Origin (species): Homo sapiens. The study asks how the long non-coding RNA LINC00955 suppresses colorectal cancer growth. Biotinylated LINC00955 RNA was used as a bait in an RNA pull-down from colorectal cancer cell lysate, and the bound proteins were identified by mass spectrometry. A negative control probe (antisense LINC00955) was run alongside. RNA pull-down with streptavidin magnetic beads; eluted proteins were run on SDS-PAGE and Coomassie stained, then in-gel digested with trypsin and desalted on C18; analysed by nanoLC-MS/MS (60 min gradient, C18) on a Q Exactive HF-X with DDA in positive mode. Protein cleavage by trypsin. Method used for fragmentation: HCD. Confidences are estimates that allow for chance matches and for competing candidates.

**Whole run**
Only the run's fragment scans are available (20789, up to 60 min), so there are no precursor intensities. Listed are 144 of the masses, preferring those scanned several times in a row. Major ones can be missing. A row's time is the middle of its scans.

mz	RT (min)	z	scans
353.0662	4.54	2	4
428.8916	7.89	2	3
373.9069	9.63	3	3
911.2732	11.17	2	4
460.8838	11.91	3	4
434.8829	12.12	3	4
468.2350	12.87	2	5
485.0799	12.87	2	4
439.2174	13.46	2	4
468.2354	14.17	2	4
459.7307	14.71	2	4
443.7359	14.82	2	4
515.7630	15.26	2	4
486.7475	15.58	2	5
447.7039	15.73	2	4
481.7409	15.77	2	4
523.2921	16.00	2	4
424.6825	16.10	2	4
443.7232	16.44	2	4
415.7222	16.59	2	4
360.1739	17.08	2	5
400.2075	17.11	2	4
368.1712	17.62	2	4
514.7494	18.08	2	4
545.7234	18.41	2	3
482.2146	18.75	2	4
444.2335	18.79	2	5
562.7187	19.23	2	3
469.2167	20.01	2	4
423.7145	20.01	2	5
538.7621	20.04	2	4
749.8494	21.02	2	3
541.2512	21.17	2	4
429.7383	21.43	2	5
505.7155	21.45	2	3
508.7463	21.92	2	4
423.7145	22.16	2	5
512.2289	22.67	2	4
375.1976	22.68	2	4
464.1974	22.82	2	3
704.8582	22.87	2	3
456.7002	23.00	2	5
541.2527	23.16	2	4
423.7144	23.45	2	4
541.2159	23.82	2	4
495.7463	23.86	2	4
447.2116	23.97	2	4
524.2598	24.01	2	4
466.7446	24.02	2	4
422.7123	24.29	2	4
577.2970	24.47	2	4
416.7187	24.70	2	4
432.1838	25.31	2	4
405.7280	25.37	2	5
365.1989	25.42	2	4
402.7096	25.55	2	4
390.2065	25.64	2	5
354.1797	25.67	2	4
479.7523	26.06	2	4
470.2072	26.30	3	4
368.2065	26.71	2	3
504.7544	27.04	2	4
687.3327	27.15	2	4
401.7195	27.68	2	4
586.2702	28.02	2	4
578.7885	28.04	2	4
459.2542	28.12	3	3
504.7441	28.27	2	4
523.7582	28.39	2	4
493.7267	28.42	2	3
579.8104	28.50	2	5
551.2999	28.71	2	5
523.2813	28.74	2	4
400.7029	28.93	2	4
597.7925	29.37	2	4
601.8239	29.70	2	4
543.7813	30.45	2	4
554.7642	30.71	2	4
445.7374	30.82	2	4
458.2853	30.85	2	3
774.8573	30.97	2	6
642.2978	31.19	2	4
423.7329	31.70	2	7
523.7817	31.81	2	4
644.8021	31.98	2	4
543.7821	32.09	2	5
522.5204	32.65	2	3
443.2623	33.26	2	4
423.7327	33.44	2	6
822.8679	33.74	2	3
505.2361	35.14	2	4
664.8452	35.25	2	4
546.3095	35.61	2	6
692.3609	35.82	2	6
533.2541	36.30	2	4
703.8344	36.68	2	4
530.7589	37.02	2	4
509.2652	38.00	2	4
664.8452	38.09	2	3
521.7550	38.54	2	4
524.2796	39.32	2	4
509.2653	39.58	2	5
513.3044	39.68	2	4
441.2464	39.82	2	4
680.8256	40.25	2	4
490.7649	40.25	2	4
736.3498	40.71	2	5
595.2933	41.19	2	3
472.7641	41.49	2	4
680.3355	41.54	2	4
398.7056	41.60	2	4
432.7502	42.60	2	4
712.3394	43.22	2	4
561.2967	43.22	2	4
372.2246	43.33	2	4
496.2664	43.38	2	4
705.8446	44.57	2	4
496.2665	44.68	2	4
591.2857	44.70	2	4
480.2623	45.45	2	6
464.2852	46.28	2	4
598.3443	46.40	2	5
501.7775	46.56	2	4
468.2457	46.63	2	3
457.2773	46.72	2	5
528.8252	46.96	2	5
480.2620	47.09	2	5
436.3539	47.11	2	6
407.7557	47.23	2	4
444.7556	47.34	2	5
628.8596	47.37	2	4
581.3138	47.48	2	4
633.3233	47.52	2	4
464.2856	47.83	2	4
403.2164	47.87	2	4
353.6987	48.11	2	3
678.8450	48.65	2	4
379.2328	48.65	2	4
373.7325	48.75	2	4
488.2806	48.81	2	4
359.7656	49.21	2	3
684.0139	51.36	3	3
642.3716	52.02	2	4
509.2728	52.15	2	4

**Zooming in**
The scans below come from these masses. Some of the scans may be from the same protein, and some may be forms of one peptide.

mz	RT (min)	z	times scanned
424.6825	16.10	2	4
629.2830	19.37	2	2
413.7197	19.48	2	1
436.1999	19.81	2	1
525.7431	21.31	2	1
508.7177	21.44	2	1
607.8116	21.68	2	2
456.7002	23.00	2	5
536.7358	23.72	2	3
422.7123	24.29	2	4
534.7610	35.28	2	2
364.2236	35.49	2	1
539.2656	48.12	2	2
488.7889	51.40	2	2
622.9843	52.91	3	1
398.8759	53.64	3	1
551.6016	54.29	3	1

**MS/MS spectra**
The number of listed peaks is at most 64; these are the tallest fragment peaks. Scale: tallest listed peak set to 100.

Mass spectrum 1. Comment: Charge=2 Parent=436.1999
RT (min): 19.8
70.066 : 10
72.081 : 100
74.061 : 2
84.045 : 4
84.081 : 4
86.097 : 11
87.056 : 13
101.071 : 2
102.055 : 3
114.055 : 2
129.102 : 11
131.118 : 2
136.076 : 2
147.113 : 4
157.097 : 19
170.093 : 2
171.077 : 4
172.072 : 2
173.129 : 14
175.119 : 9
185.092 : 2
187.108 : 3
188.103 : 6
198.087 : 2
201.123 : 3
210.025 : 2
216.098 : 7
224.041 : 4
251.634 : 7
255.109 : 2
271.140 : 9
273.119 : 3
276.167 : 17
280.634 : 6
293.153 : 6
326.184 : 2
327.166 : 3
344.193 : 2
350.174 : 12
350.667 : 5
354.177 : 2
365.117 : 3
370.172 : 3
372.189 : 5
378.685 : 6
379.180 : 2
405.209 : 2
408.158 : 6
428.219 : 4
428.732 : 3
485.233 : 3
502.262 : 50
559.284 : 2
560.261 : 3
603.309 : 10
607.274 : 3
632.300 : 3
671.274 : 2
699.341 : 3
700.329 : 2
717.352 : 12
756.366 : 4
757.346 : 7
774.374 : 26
First choice: SLM[+15.9949]ETM[+15.9949]K
How sure: 0.85
Peaks accounted for: 173.13 [a2], 129.10 [y1-H2O], 86.10 [imm. L/I], 84.08 [imm. K-NH3], 84.05 [imm. E-H2O], 147.11 [y1], 102.06 [imm. E], 201.12 [b2], 607.27 [y5-CH4SO], 74.06 [imm. T], 671.27 [y5]

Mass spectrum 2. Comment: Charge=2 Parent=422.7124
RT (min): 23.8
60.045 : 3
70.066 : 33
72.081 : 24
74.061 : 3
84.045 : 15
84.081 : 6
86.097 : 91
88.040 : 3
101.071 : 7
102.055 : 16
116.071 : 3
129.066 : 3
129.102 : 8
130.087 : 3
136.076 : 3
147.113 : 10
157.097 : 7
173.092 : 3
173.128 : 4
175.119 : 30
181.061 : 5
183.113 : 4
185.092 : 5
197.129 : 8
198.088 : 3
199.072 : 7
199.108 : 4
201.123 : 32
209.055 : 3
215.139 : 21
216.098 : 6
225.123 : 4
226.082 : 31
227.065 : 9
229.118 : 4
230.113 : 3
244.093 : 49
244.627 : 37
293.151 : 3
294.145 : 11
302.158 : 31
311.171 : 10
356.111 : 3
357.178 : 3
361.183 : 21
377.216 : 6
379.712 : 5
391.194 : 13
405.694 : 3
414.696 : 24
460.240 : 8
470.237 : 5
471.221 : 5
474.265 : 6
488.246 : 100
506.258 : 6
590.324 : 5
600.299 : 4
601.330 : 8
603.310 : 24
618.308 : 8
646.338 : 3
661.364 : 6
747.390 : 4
First choice: ENIPTDR
How sure: 0.95
Peaks accounted for: 488.25 [y4], 86.10 [imm. L/I], 244.09 [b2], 244.63 [y4 2+], 70.07 [imm. P], 226.08 [b2-H2O], 175.12 [y1], 102.06 [a1], 84.05 [imm. E-H2O], 391.19 [y3], 227.07 [b2-NH3], 601.33 [y5], 216.10 [a2], 470.24 [y4-H2O], 471.22 [y4-NH3], 199.11 [internal-PT], 74.06 [imm. T], 88.04 [imm. D], 357.18 [b3]

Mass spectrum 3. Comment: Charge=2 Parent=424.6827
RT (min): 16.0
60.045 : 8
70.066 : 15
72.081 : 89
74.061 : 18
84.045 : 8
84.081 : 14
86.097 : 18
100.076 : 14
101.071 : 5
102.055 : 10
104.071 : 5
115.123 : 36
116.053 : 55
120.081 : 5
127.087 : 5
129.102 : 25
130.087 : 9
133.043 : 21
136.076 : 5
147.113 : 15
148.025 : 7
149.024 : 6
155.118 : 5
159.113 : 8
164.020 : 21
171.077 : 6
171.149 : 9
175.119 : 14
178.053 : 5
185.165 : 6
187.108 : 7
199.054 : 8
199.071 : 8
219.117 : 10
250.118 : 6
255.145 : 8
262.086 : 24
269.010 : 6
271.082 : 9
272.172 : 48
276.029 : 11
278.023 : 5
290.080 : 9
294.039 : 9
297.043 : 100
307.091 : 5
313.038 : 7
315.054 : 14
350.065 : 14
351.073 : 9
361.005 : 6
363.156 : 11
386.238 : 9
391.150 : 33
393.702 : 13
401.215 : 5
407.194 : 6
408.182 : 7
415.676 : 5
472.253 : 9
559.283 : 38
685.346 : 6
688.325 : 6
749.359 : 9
First choice: C[+57.0215]ESAEPR
How sure: 0.99
Peaks accounted for: 272.17 [y2], 559.28 [y5], 262.09 [a2], 133.04 [a1], 70.07 [imm. P], 175.12 [y1], 102.06 [imm. E], 290.08 [b2], 472.25 [y4], 60.05 [imm. S], 255.15 [y2-NH3], 84.05 [imm. E-H2O], 688.33 [y6], 415.68 [precursor-H2O 2+], 401.22 [y3]

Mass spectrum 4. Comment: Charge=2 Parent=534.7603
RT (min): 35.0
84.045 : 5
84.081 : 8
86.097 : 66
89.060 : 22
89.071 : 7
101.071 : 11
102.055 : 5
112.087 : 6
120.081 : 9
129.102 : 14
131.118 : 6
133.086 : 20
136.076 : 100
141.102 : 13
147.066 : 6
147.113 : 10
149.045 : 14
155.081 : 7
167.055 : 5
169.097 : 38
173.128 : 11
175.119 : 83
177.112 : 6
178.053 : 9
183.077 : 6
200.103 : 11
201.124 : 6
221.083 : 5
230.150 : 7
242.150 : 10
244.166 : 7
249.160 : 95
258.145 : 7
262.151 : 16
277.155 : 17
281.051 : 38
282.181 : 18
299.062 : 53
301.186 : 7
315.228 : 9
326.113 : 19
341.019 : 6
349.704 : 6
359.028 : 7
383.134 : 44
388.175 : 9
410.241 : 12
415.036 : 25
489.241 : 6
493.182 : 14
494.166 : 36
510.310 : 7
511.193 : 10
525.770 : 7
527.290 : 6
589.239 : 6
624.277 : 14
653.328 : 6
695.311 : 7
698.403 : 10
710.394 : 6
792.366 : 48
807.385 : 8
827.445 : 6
First choice: YLPALQGC[+47.9847]R
How sure: 0.90
Peaks accounted for: 136.08 [imm. Y], 249.16 [a2], 175.12 [y1], 86.10 [imm. L/I], 792.37 [y7], 383.13 [y3], 169.10 [internal-PA], 494.17 [y4-NH3], 326.11 [y2], 282.18 [internal-LPA], 277.16 [b2], 624.28 [y5], 493.18 [y4-H2O], 141.10 [internal-PA-CO], 410.24 [internal-PALQ], 101.07 [imm. Q], 511.19 [y4], 242.15 [internal-LQ], 388.18 [y7-NH3 2+], 695.31 [y6], 112.09 [imm. R-NH3], 84.05 [imm. Q-NH3]

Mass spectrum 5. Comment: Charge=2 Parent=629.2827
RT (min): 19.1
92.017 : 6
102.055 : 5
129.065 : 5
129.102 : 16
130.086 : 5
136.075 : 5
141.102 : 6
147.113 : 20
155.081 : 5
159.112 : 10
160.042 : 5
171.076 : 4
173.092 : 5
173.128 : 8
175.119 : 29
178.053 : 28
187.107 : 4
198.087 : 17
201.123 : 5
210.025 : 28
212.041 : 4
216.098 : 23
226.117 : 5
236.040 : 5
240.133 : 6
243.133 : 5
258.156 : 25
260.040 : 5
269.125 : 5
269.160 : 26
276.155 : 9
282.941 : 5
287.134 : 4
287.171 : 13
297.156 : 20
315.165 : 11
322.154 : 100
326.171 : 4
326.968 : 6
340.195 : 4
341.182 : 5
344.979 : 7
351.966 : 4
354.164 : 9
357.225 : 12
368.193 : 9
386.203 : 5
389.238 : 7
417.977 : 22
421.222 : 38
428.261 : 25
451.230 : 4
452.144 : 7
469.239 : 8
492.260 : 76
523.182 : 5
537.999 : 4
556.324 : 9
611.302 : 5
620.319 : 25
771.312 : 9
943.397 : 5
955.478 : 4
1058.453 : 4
First choice: AGSVATC[+47.9847]QAVM[+15.9949]R
How sure: 0.90
Peaks accounted for: 322.15 [y2], 492.26 [y4], 421.22 [y3], 175.12 [y1], 258.16 [y2-CH4SO], 620.32 [y5], 428.26 [y4-CH4SO], 216.10 [b3], 297.16 [b4-H2O], 198.09 [b3-H2O], 287.17 [a4], 357.23 [y3-CH4SO], 315.17 [b4], 159.11 [internal-SV-CO], 368.19 [b5-H2O], 771.31 [y6], 556.32 [y5-CH4SO], 469.24 [b6-H2O], 452.14 [internal-ATC[+47.9847]Q], 386.20 [b5], 129.07 [b2], 943.40 [y8], 155.08 [internal-AT-H2O], 173.09 [internal-AT], 187.11 [internal-SV]

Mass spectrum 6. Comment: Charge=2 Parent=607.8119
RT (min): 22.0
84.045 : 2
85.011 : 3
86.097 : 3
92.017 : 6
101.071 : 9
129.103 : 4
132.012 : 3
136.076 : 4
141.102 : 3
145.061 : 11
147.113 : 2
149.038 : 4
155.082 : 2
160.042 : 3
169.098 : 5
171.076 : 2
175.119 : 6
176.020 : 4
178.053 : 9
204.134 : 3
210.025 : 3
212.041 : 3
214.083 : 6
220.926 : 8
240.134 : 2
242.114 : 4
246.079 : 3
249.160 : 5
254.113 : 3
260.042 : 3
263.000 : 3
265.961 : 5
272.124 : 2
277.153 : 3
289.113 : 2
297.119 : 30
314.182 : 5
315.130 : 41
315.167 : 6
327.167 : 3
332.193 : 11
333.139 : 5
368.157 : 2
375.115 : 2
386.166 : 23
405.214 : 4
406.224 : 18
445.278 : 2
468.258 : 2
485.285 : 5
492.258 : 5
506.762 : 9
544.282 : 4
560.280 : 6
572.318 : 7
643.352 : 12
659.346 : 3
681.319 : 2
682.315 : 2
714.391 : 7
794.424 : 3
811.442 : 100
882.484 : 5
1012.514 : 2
First choice: [+43.0058]-TSTAPAASPNVR
How sure: 0.90
Peaks accounted for: 811.44 [y8], 315.13 [b3-H2O], 386.17 [b4-H2O], 406.22 [y8 2+], 643.35 [y6], 145.06 [b1], 714.39 [y7], 572.32 [y5], 214.08 [b2-H2O], 175.12 [y1], 333.14 [b3], 882.48 [y9], 169.10 [internal-AP], 485.29 [y4], 794.42 [y8-NH3], 141.10 [internal-AP-CO], 327.17 [internal-PAAS], 240.13 [internal-APA], 468.26 [y4-NH3]

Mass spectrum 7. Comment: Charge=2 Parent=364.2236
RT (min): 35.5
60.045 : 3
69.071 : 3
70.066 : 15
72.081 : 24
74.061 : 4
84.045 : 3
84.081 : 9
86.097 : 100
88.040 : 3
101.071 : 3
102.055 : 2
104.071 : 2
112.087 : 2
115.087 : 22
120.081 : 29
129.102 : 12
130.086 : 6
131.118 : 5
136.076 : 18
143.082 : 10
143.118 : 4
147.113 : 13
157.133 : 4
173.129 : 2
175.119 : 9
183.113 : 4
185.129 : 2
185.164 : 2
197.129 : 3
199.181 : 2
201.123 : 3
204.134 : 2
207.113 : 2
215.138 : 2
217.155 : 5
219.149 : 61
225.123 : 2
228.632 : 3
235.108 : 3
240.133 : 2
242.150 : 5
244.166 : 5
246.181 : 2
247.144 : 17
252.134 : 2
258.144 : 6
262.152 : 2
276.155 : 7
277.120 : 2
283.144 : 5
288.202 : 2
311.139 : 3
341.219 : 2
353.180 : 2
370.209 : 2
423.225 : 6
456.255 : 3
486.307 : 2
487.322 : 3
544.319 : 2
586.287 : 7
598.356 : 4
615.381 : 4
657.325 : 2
First choice: unidentified

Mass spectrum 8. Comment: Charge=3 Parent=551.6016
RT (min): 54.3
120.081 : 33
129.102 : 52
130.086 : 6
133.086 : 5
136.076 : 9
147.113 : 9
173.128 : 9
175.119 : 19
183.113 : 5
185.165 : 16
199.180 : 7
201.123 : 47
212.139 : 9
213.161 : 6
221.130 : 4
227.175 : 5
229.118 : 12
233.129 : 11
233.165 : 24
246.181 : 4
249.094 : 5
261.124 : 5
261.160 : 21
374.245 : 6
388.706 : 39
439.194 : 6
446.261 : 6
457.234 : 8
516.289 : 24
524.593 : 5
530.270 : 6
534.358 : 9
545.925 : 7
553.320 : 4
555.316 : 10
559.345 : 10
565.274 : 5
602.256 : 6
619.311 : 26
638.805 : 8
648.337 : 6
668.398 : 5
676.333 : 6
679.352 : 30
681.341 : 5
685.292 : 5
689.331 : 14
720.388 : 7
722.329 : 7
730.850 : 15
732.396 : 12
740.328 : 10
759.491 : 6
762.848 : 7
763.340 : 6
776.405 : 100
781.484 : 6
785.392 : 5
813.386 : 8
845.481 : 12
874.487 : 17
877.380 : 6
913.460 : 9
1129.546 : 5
First choice: KM[+15.9949]TFSEHPYNNLR
How sure: 0.99
Peaks accounted for: 776.41 [y6], 388.71 [y6 2+], 120.08 [imm. F], 679.35 [y5], 516.29 [y4], 175.12 [y1], 730.85 [y12-CH4SO 2+], 689.33 [y11 2+], 233.13 [internal-PY-CO], 740.33 [b6], 136.08 [imm. Y], 212.14 [b2-CH4SO], 913.46 [y7], 813.39 [b7-CH4SO], 638.81 [y10 2+], 457.23 [y7 2+], 762.85 [y12 2+], 545.93 [precursor-NH3 3+], 439.19 [b7 2+], 530.27 [precursor-CH4SO 3+], 676.33 [b6-CH4SO], 877.38 [b7], 565.27 [y9 2+], 1129.55 [y9], 261.12 [internal-PY]

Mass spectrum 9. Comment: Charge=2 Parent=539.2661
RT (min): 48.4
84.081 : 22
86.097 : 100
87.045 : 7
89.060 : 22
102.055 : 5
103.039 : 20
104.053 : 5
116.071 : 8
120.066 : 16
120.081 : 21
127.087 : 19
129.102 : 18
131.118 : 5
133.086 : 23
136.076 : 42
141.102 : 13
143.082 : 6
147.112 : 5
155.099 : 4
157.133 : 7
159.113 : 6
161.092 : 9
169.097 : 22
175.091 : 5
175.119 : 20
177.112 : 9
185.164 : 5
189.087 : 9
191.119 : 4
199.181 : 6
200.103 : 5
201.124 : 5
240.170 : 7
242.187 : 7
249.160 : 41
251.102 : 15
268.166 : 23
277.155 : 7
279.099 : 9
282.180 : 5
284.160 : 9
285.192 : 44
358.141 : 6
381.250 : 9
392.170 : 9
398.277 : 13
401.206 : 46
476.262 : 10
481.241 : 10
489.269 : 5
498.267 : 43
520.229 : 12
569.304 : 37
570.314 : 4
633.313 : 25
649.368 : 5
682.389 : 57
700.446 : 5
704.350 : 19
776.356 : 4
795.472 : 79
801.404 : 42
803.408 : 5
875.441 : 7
First choice: MAEELESLR
How sure: 0.90
Peaks accounted for: 86.10 [imm. L/I], 175.12 [y1], 875.44 [y7], 175.09 [a2], 102.06 [imm. E], 104.05 [imm. M]

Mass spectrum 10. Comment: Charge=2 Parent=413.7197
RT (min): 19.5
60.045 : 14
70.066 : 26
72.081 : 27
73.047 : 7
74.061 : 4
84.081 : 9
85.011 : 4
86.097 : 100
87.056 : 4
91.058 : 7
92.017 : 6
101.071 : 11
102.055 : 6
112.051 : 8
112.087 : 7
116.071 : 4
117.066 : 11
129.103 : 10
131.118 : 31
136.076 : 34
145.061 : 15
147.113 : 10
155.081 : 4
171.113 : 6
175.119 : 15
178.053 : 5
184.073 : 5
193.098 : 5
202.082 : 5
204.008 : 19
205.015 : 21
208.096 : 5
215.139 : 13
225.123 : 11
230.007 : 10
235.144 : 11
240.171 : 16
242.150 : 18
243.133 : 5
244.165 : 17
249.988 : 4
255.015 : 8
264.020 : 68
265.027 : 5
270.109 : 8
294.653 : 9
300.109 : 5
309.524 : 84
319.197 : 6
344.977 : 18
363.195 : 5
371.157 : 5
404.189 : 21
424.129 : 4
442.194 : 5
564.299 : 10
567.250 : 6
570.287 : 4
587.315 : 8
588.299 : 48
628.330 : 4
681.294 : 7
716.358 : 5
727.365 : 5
First choice: TPPEPSAK
How sure: 0.90
Peaks accounted for: 70.07 [imm. P], 60.05 [imm. S], 129.10 [y1-H2O], 147.11 [y1], 84.08 [imm. K-NH3], 102.06 [imm. E], 171.11 [a2], 363.20 [y7 2+], 628.33 [y6], 74.06 [a1]

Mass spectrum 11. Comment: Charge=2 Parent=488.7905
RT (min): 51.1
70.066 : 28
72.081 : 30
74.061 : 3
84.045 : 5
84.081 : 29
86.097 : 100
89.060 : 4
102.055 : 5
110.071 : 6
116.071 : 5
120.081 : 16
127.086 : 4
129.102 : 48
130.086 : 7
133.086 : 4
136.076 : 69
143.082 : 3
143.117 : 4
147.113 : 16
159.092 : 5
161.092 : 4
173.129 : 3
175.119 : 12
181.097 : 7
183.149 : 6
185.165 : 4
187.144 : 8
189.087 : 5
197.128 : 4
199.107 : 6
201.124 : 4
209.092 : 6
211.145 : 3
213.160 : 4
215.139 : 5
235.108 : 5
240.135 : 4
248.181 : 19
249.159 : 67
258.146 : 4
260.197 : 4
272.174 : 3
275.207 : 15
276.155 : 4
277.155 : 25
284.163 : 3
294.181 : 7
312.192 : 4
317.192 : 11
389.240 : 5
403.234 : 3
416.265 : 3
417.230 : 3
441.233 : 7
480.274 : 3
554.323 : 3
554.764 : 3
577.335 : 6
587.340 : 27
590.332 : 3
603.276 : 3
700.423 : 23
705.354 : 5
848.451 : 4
First choice: YILPTLEK
How sure: 0.98
Peaks accounted for: 86.10 [imm. L/I], 136.08 [imm. Y], 249.16 [a2], 129.10 [y1-H2O], 84.08 [imm. K-NH3], 70.07 [imm. P], 587.34 [y5], 277.16 [b2], 700.42 [y6], 147.11 [y1], 187.14 [internal-TL-CO], 294.18 [internal-LPT-H2O], 441.23 [internal-PTLE], 181.10 [internal-PT-H2O], 130.09 [y1-NH3], 199.11 [internal-PT], 183.15 [internal-LP-CO], 215.14 [internal-TL], 389.24 [y3], 84.05 [imm. E-H2O], 102.06 [imm. E], 312.19 [internal-LPT], 197.13 [internal-TL-H2O], 258.15 [y2-H2O], 276.16 [y2], 211.15 [internal-LP], 74.06 [imm. T], 480.27 [precursor-NH3 2+]

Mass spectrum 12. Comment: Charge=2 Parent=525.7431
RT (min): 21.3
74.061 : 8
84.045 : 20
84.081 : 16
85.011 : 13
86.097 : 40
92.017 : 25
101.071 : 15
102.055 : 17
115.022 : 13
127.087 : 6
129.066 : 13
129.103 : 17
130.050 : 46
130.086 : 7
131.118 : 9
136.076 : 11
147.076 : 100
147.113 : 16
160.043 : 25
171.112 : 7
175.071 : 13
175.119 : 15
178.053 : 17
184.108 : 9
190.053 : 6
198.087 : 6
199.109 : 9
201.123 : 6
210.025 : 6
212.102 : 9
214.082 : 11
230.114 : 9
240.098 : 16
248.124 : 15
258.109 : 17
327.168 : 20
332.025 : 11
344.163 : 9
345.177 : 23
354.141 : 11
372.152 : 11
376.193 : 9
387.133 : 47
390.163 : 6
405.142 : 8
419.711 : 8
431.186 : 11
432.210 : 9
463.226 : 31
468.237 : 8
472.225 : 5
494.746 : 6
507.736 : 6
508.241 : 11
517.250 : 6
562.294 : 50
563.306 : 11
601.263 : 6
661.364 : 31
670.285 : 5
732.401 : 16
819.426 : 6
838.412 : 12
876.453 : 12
First choice: EQM[+15.9949]LTSPTQ
How sure: 0.99
Peaks accounted for: 147.08 [y1], 387.13 [b3-H2O], 130.05 [y1-NH3], 86.10 [imm. L/I], 345.18 [y3], 327.17 [y3-H2O], 84.05 [imm. E-H2O], 258.11 [b2], 102.06 [a1], 240.10 [b2-H2O], 101.07 [imm. Q], 248.12 [y2], 129.07 [y1-H2O], 432.21 [y4], 230.11 [a2], 405.14 [b3], 74.06 [imm. T], 601.26 [b5-H2O]

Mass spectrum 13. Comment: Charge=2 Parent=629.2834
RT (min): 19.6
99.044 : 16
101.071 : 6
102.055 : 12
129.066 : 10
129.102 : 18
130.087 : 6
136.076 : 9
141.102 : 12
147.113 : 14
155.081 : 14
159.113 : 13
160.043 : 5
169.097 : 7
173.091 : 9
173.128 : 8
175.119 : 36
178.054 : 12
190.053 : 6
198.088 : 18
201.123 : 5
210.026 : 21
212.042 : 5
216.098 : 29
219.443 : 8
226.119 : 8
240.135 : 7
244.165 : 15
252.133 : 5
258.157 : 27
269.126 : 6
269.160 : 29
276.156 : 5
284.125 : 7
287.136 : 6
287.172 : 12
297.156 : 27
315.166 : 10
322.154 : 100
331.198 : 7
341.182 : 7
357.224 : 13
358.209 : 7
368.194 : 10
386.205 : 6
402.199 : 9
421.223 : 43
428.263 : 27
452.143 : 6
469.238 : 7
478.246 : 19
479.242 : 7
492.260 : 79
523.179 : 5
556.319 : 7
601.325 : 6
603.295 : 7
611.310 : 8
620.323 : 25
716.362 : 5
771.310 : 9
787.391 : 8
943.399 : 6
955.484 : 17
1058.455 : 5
The same precursor as scan 5. Shared peaks include scan 5's b5, y1, y2, y3, y4, y5, y6 and y8.
First choice: AGSVATC[+47.9847]QAVM[+15.9949]R
How sure: 0.90
Peaks accounted for: 322.15 [y2], 492.26 [y4], 421.22 [y3], 175.12 [y1], 216.10 [b3], 258.16 [y2-CH4SO], 428.26 [y4-CH4SO], 297.16 [b4-H2O], 620.32 [y5], 198.09 [b3-H2O], 155.08 [internal-AT-H2O], 357.22 [y3-CH4SO], 287.17 [a4], 368.19 [b5-H2O], 315.17 [b4], 129.07 [b2], 771.31 [y6], 173.09 [internal-AT], 556.32 [y5-CH4SO], 603.30 [y5-NH3], 469.24 [b6-H2O], 358.21 [a5], 943.40 [y8], 452.14 [internal-ATC[+47.9847]Q], 386.21 [b5], 101.07 [a2]

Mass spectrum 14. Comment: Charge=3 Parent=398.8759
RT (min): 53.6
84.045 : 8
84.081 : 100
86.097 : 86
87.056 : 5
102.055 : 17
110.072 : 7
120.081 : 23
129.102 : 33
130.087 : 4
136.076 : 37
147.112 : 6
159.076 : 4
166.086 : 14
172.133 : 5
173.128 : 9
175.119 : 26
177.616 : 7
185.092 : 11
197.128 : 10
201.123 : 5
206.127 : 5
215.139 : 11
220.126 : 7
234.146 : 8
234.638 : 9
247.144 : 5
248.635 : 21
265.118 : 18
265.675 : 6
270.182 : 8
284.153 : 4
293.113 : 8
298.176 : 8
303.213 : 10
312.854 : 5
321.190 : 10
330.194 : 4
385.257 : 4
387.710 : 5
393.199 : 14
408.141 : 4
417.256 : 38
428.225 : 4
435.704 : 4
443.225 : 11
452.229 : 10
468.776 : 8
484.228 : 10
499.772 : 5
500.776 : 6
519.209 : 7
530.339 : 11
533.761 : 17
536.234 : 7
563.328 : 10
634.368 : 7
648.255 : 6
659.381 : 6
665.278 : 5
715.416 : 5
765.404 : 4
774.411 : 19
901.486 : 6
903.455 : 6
First choice: KYEDEINKR
How sure: 0.99
Peaks accounted for: 84.08 [imm. K-NH3], 86.10 [imm. L/I], 417.26 [y3], 136.08 [imm. Y], 175.12 [y1], 774.41 [y6], 265.12 [internal-YE-CO], 102.06 [imm. E], 533.76 [y8 2+], 393.20 [precursor-NH3 3+], 530.34 [y4], 443.23 [y7-H2O 2+], 321.19 [y5-H2O 2+], 303.21 [y2], 452.23 [y7 2+], 84.05 [imm. E-H2O], 293.11 [internal-YE], 519.21 [b4-NH3], 536.23 [b4], 659.38 [y5], 903.46 [y7], 648.26 [b5-NH3], 265.68 [y4 2+], 87.06 [imm. N], 665.28 [b5], 387.71 [y6 2+], 408.14 [internal-YED], 330.19 [y5 2+]

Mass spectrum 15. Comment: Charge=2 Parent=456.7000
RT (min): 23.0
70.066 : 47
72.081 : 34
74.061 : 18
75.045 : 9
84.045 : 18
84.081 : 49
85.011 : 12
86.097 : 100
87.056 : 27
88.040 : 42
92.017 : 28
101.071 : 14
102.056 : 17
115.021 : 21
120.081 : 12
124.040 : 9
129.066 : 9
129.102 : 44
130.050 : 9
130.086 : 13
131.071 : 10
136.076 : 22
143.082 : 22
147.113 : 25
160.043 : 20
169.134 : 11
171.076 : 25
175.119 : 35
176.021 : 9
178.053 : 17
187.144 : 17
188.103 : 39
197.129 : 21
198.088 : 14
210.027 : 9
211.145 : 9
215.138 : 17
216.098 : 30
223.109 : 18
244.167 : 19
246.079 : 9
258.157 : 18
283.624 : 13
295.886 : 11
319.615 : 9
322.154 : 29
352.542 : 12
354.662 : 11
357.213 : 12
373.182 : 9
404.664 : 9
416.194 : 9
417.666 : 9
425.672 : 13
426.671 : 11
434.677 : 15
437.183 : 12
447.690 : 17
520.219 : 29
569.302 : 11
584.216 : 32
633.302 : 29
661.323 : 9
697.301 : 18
First choice: NTLM[+15.9949]DM[+15.9949]R
How sure: 0.99
Peaks accounted for: 86.10 [imm. L/I], 88.04 [imm. D], 188.10 [a2], 175.12 [y1], 584.22 [y4], 216.10 [b2], 520.22 [y4-CH4SO], 322.15 [y2], 633.30 [y5-CH4SO], 87.06 [a1], 74.06 [imm. T], 258.16 [y2-CH4SO], 697.30 [y5], 447.69 [precursor-H2O 2+], 198.09 [b2-H2O], 437.18 [y3], 373.18 [y3-CH4SO]

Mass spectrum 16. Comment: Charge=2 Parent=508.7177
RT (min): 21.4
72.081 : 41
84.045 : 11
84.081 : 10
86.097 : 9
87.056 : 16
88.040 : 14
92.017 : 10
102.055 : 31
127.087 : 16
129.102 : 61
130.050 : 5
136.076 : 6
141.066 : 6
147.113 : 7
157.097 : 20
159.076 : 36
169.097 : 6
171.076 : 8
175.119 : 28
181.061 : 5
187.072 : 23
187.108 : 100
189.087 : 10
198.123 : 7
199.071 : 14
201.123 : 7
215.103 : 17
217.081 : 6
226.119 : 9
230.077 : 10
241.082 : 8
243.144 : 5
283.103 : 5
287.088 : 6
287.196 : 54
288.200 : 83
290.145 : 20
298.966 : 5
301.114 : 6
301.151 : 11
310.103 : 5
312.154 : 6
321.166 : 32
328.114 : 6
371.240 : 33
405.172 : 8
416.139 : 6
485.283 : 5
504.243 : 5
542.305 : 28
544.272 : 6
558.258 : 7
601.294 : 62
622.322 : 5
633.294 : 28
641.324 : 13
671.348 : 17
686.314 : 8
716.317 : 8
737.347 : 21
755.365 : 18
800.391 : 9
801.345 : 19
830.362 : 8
First choice: DANDPVDDR
How sure: 0.99
Peaks accounted for: 601.29 [y5], 72.08 [imm. V], 159.08 [a2], 175.12 [y1], 187.07 [b2], 290.15 [y2], 87.06 [imm. N], 88.04 [a1], 301.15 [y5 2+], 716.32 [y6], 405.17 [y3], 830.36 [y7], 312.15 [internal-DPV], 416.14 [b4], 301.11 [b3], 504.24 [y4], 283.10 [b3-H2O]

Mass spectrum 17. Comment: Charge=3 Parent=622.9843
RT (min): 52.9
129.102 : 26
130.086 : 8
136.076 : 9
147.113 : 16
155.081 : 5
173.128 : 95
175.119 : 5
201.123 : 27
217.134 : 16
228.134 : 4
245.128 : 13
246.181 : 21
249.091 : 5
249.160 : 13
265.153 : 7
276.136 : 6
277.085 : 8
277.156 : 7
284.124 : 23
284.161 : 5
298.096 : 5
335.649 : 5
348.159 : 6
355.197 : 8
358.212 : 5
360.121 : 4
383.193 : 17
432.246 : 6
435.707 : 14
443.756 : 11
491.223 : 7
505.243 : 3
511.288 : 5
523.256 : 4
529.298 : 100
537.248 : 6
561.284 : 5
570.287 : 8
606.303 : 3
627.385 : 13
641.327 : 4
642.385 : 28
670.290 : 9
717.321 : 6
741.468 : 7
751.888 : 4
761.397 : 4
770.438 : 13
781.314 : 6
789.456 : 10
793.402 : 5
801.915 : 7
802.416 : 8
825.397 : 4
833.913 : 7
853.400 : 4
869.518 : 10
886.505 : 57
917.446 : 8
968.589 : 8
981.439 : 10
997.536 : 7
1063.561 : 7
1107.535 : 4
First choice: SLM[+15.9949]ETM[+15.9949]KQPFLPGEVK
How sure: 0.99
Peaks accounted for: 529.30 [y5], 173.13 [a2], 886.51 [y8], 642.39 [y6], 201.12 [b2], 129.10 [y1-H2O], 284.12 [internal-PGE], 246.18 [y2], 383.19 [internal-PGEV], 147.11 [y1], 217.13 [internal-PF-CO], 245.13 [internal-PF], 443.76 [y8 2+], 789.46 [y7], 981.44 [b8], 277.09 [internal-M[+15.9949]E], 802.42 [y14-CH4SO 2+ 13C], 130.09 [y1-NH3], 917.45 [b8-CH4SO], 801.92 [y14-CH4SO 2+], 997.54 [y9-NH3], 491.22 [b8 2+], 833.91 [y14 2+], 265.15 [y5 2+], 348.16 [b3], 432.25 [y4], 276.14 [internal-M[+15.9949]K], 284.16 [b3-CH4SO], 358.21 [internal-PFL], 155.08 [internal-PG], 511.29 [y5-H2O], 249.09 [internal-TM[+15.9949]], 751.89 [y13-NH3 2+], 825.40 [y14-NH3 2+], 641.33 [internal-PFLPGE], 505.24 [internal-TM[+15.9949]KQ]

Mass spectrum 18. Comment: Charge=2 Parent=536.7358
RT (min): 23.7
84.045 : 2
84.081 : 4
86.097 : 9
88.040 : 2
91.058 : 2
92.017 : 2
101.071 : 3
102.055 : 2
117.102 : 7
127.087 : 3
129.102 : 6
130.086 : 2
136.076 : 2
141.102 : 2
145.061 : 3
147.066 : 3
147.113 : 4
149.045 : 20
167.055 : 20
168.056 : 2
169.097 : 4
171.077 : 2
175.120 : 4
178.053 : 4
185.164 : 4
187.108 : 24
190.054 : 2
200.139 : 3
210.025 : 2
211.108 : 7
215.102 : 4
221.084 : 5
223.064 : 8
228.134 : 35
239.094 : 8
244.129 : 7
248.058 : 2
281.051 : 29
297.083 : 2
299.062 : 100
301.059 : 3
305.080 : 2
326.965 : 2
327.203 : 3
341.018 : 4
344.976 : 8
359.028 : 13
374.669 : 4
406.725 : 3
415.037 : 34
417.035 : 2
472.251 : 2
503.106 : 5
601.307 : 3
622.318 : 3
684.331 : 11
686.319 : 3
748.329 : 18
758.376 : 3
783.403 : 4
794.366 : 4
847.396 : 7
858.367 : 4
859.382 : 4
First choice: DVD[+57.0215]GAYM[+15.9949]TK
How sure: 0.35
Peaks accounted for: 187.11 [a2], 129.10 [y1-H2O], 147.11 [y1], 84.08 [imm. K-NH3], 215.10 [b2], 858.37 [y7], 794.37 [y7-CH4SO], 686.32 [y6], 622.32 [y6-CH4SO], 130.09 [y1-NH3], 136.08 [imm. Y], 88.04 [a1]

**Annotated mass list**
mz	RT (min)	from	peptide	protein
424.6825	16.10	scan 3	C[+57.0215]ESAEPR	PRPF6
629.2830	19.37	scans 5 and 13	AGSVATC[+47.9847]QAVM[+15.9949]R	PRPF6
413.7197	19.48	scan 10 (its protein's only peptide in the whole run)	TPPEPSAK	PPRC1 (rests on one peptide)
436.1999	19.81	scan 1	SLM[+15.9949]ETM[+15.9949]K	CDK11A (or a close relative)
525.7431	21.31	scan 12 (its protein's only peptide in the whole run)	EQM[+15.9949]LTSPTQ	AGK (rests on one peptide)
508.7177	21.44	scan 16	DANDPVDDR	PRPF6
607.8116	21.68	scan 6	[+43.0058]-TSTAPAASPNVR	PC
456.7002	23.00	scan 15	NTLM[+15.9949]DM[+15.9949]R	PRPF6
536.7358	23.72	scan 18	DVD[+57.0215]GAYM[+15.9949]TK (only a guess)	KRT1 (or a close relative), a contaminant, if the peptide is right
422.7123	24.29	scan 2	ENIPTDR	PRPF6
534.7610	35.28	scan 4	YLPALQGC[+47.9847]R	CDK11A (or a close relative)
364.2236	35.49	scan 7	not assigned	-
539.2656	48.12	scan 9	MAEELESLR	CDC42BPG
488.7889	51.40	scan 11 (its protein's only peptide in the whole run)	YILPTLEK	CAAP1 (rests on one peptide)
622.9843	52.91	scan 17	SLM[+15.9949]ETM[+15.9949]KQPFLPGEVK	CDK11A (or a close relative)
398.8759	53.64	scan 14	KYEDEINKR	KRT1 (or a close relative), a contaminant
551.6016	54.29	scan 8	KM[+15.9949]TFSEHPYNNLR	CDK11A (or a close relative)

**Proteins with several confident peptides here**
- Scans 1, 4, 8 and 17: 4 peptides of Cyclin-dependent kinase 11A (CDK11A, Q9UQ88). These scans cover residues 413-421, 513-528 and 661-673 of its 783 residues. Each could also come from a close relative.
- Scans 2, 3, 5, 13, 15 and 16: 5 peptides of Pre-mRNA-processing factor 6 (PRPF6, O94906). These scans cover residues 39-47, 248-254, 458-464, 516-527 and 901-907 of its 941 residues.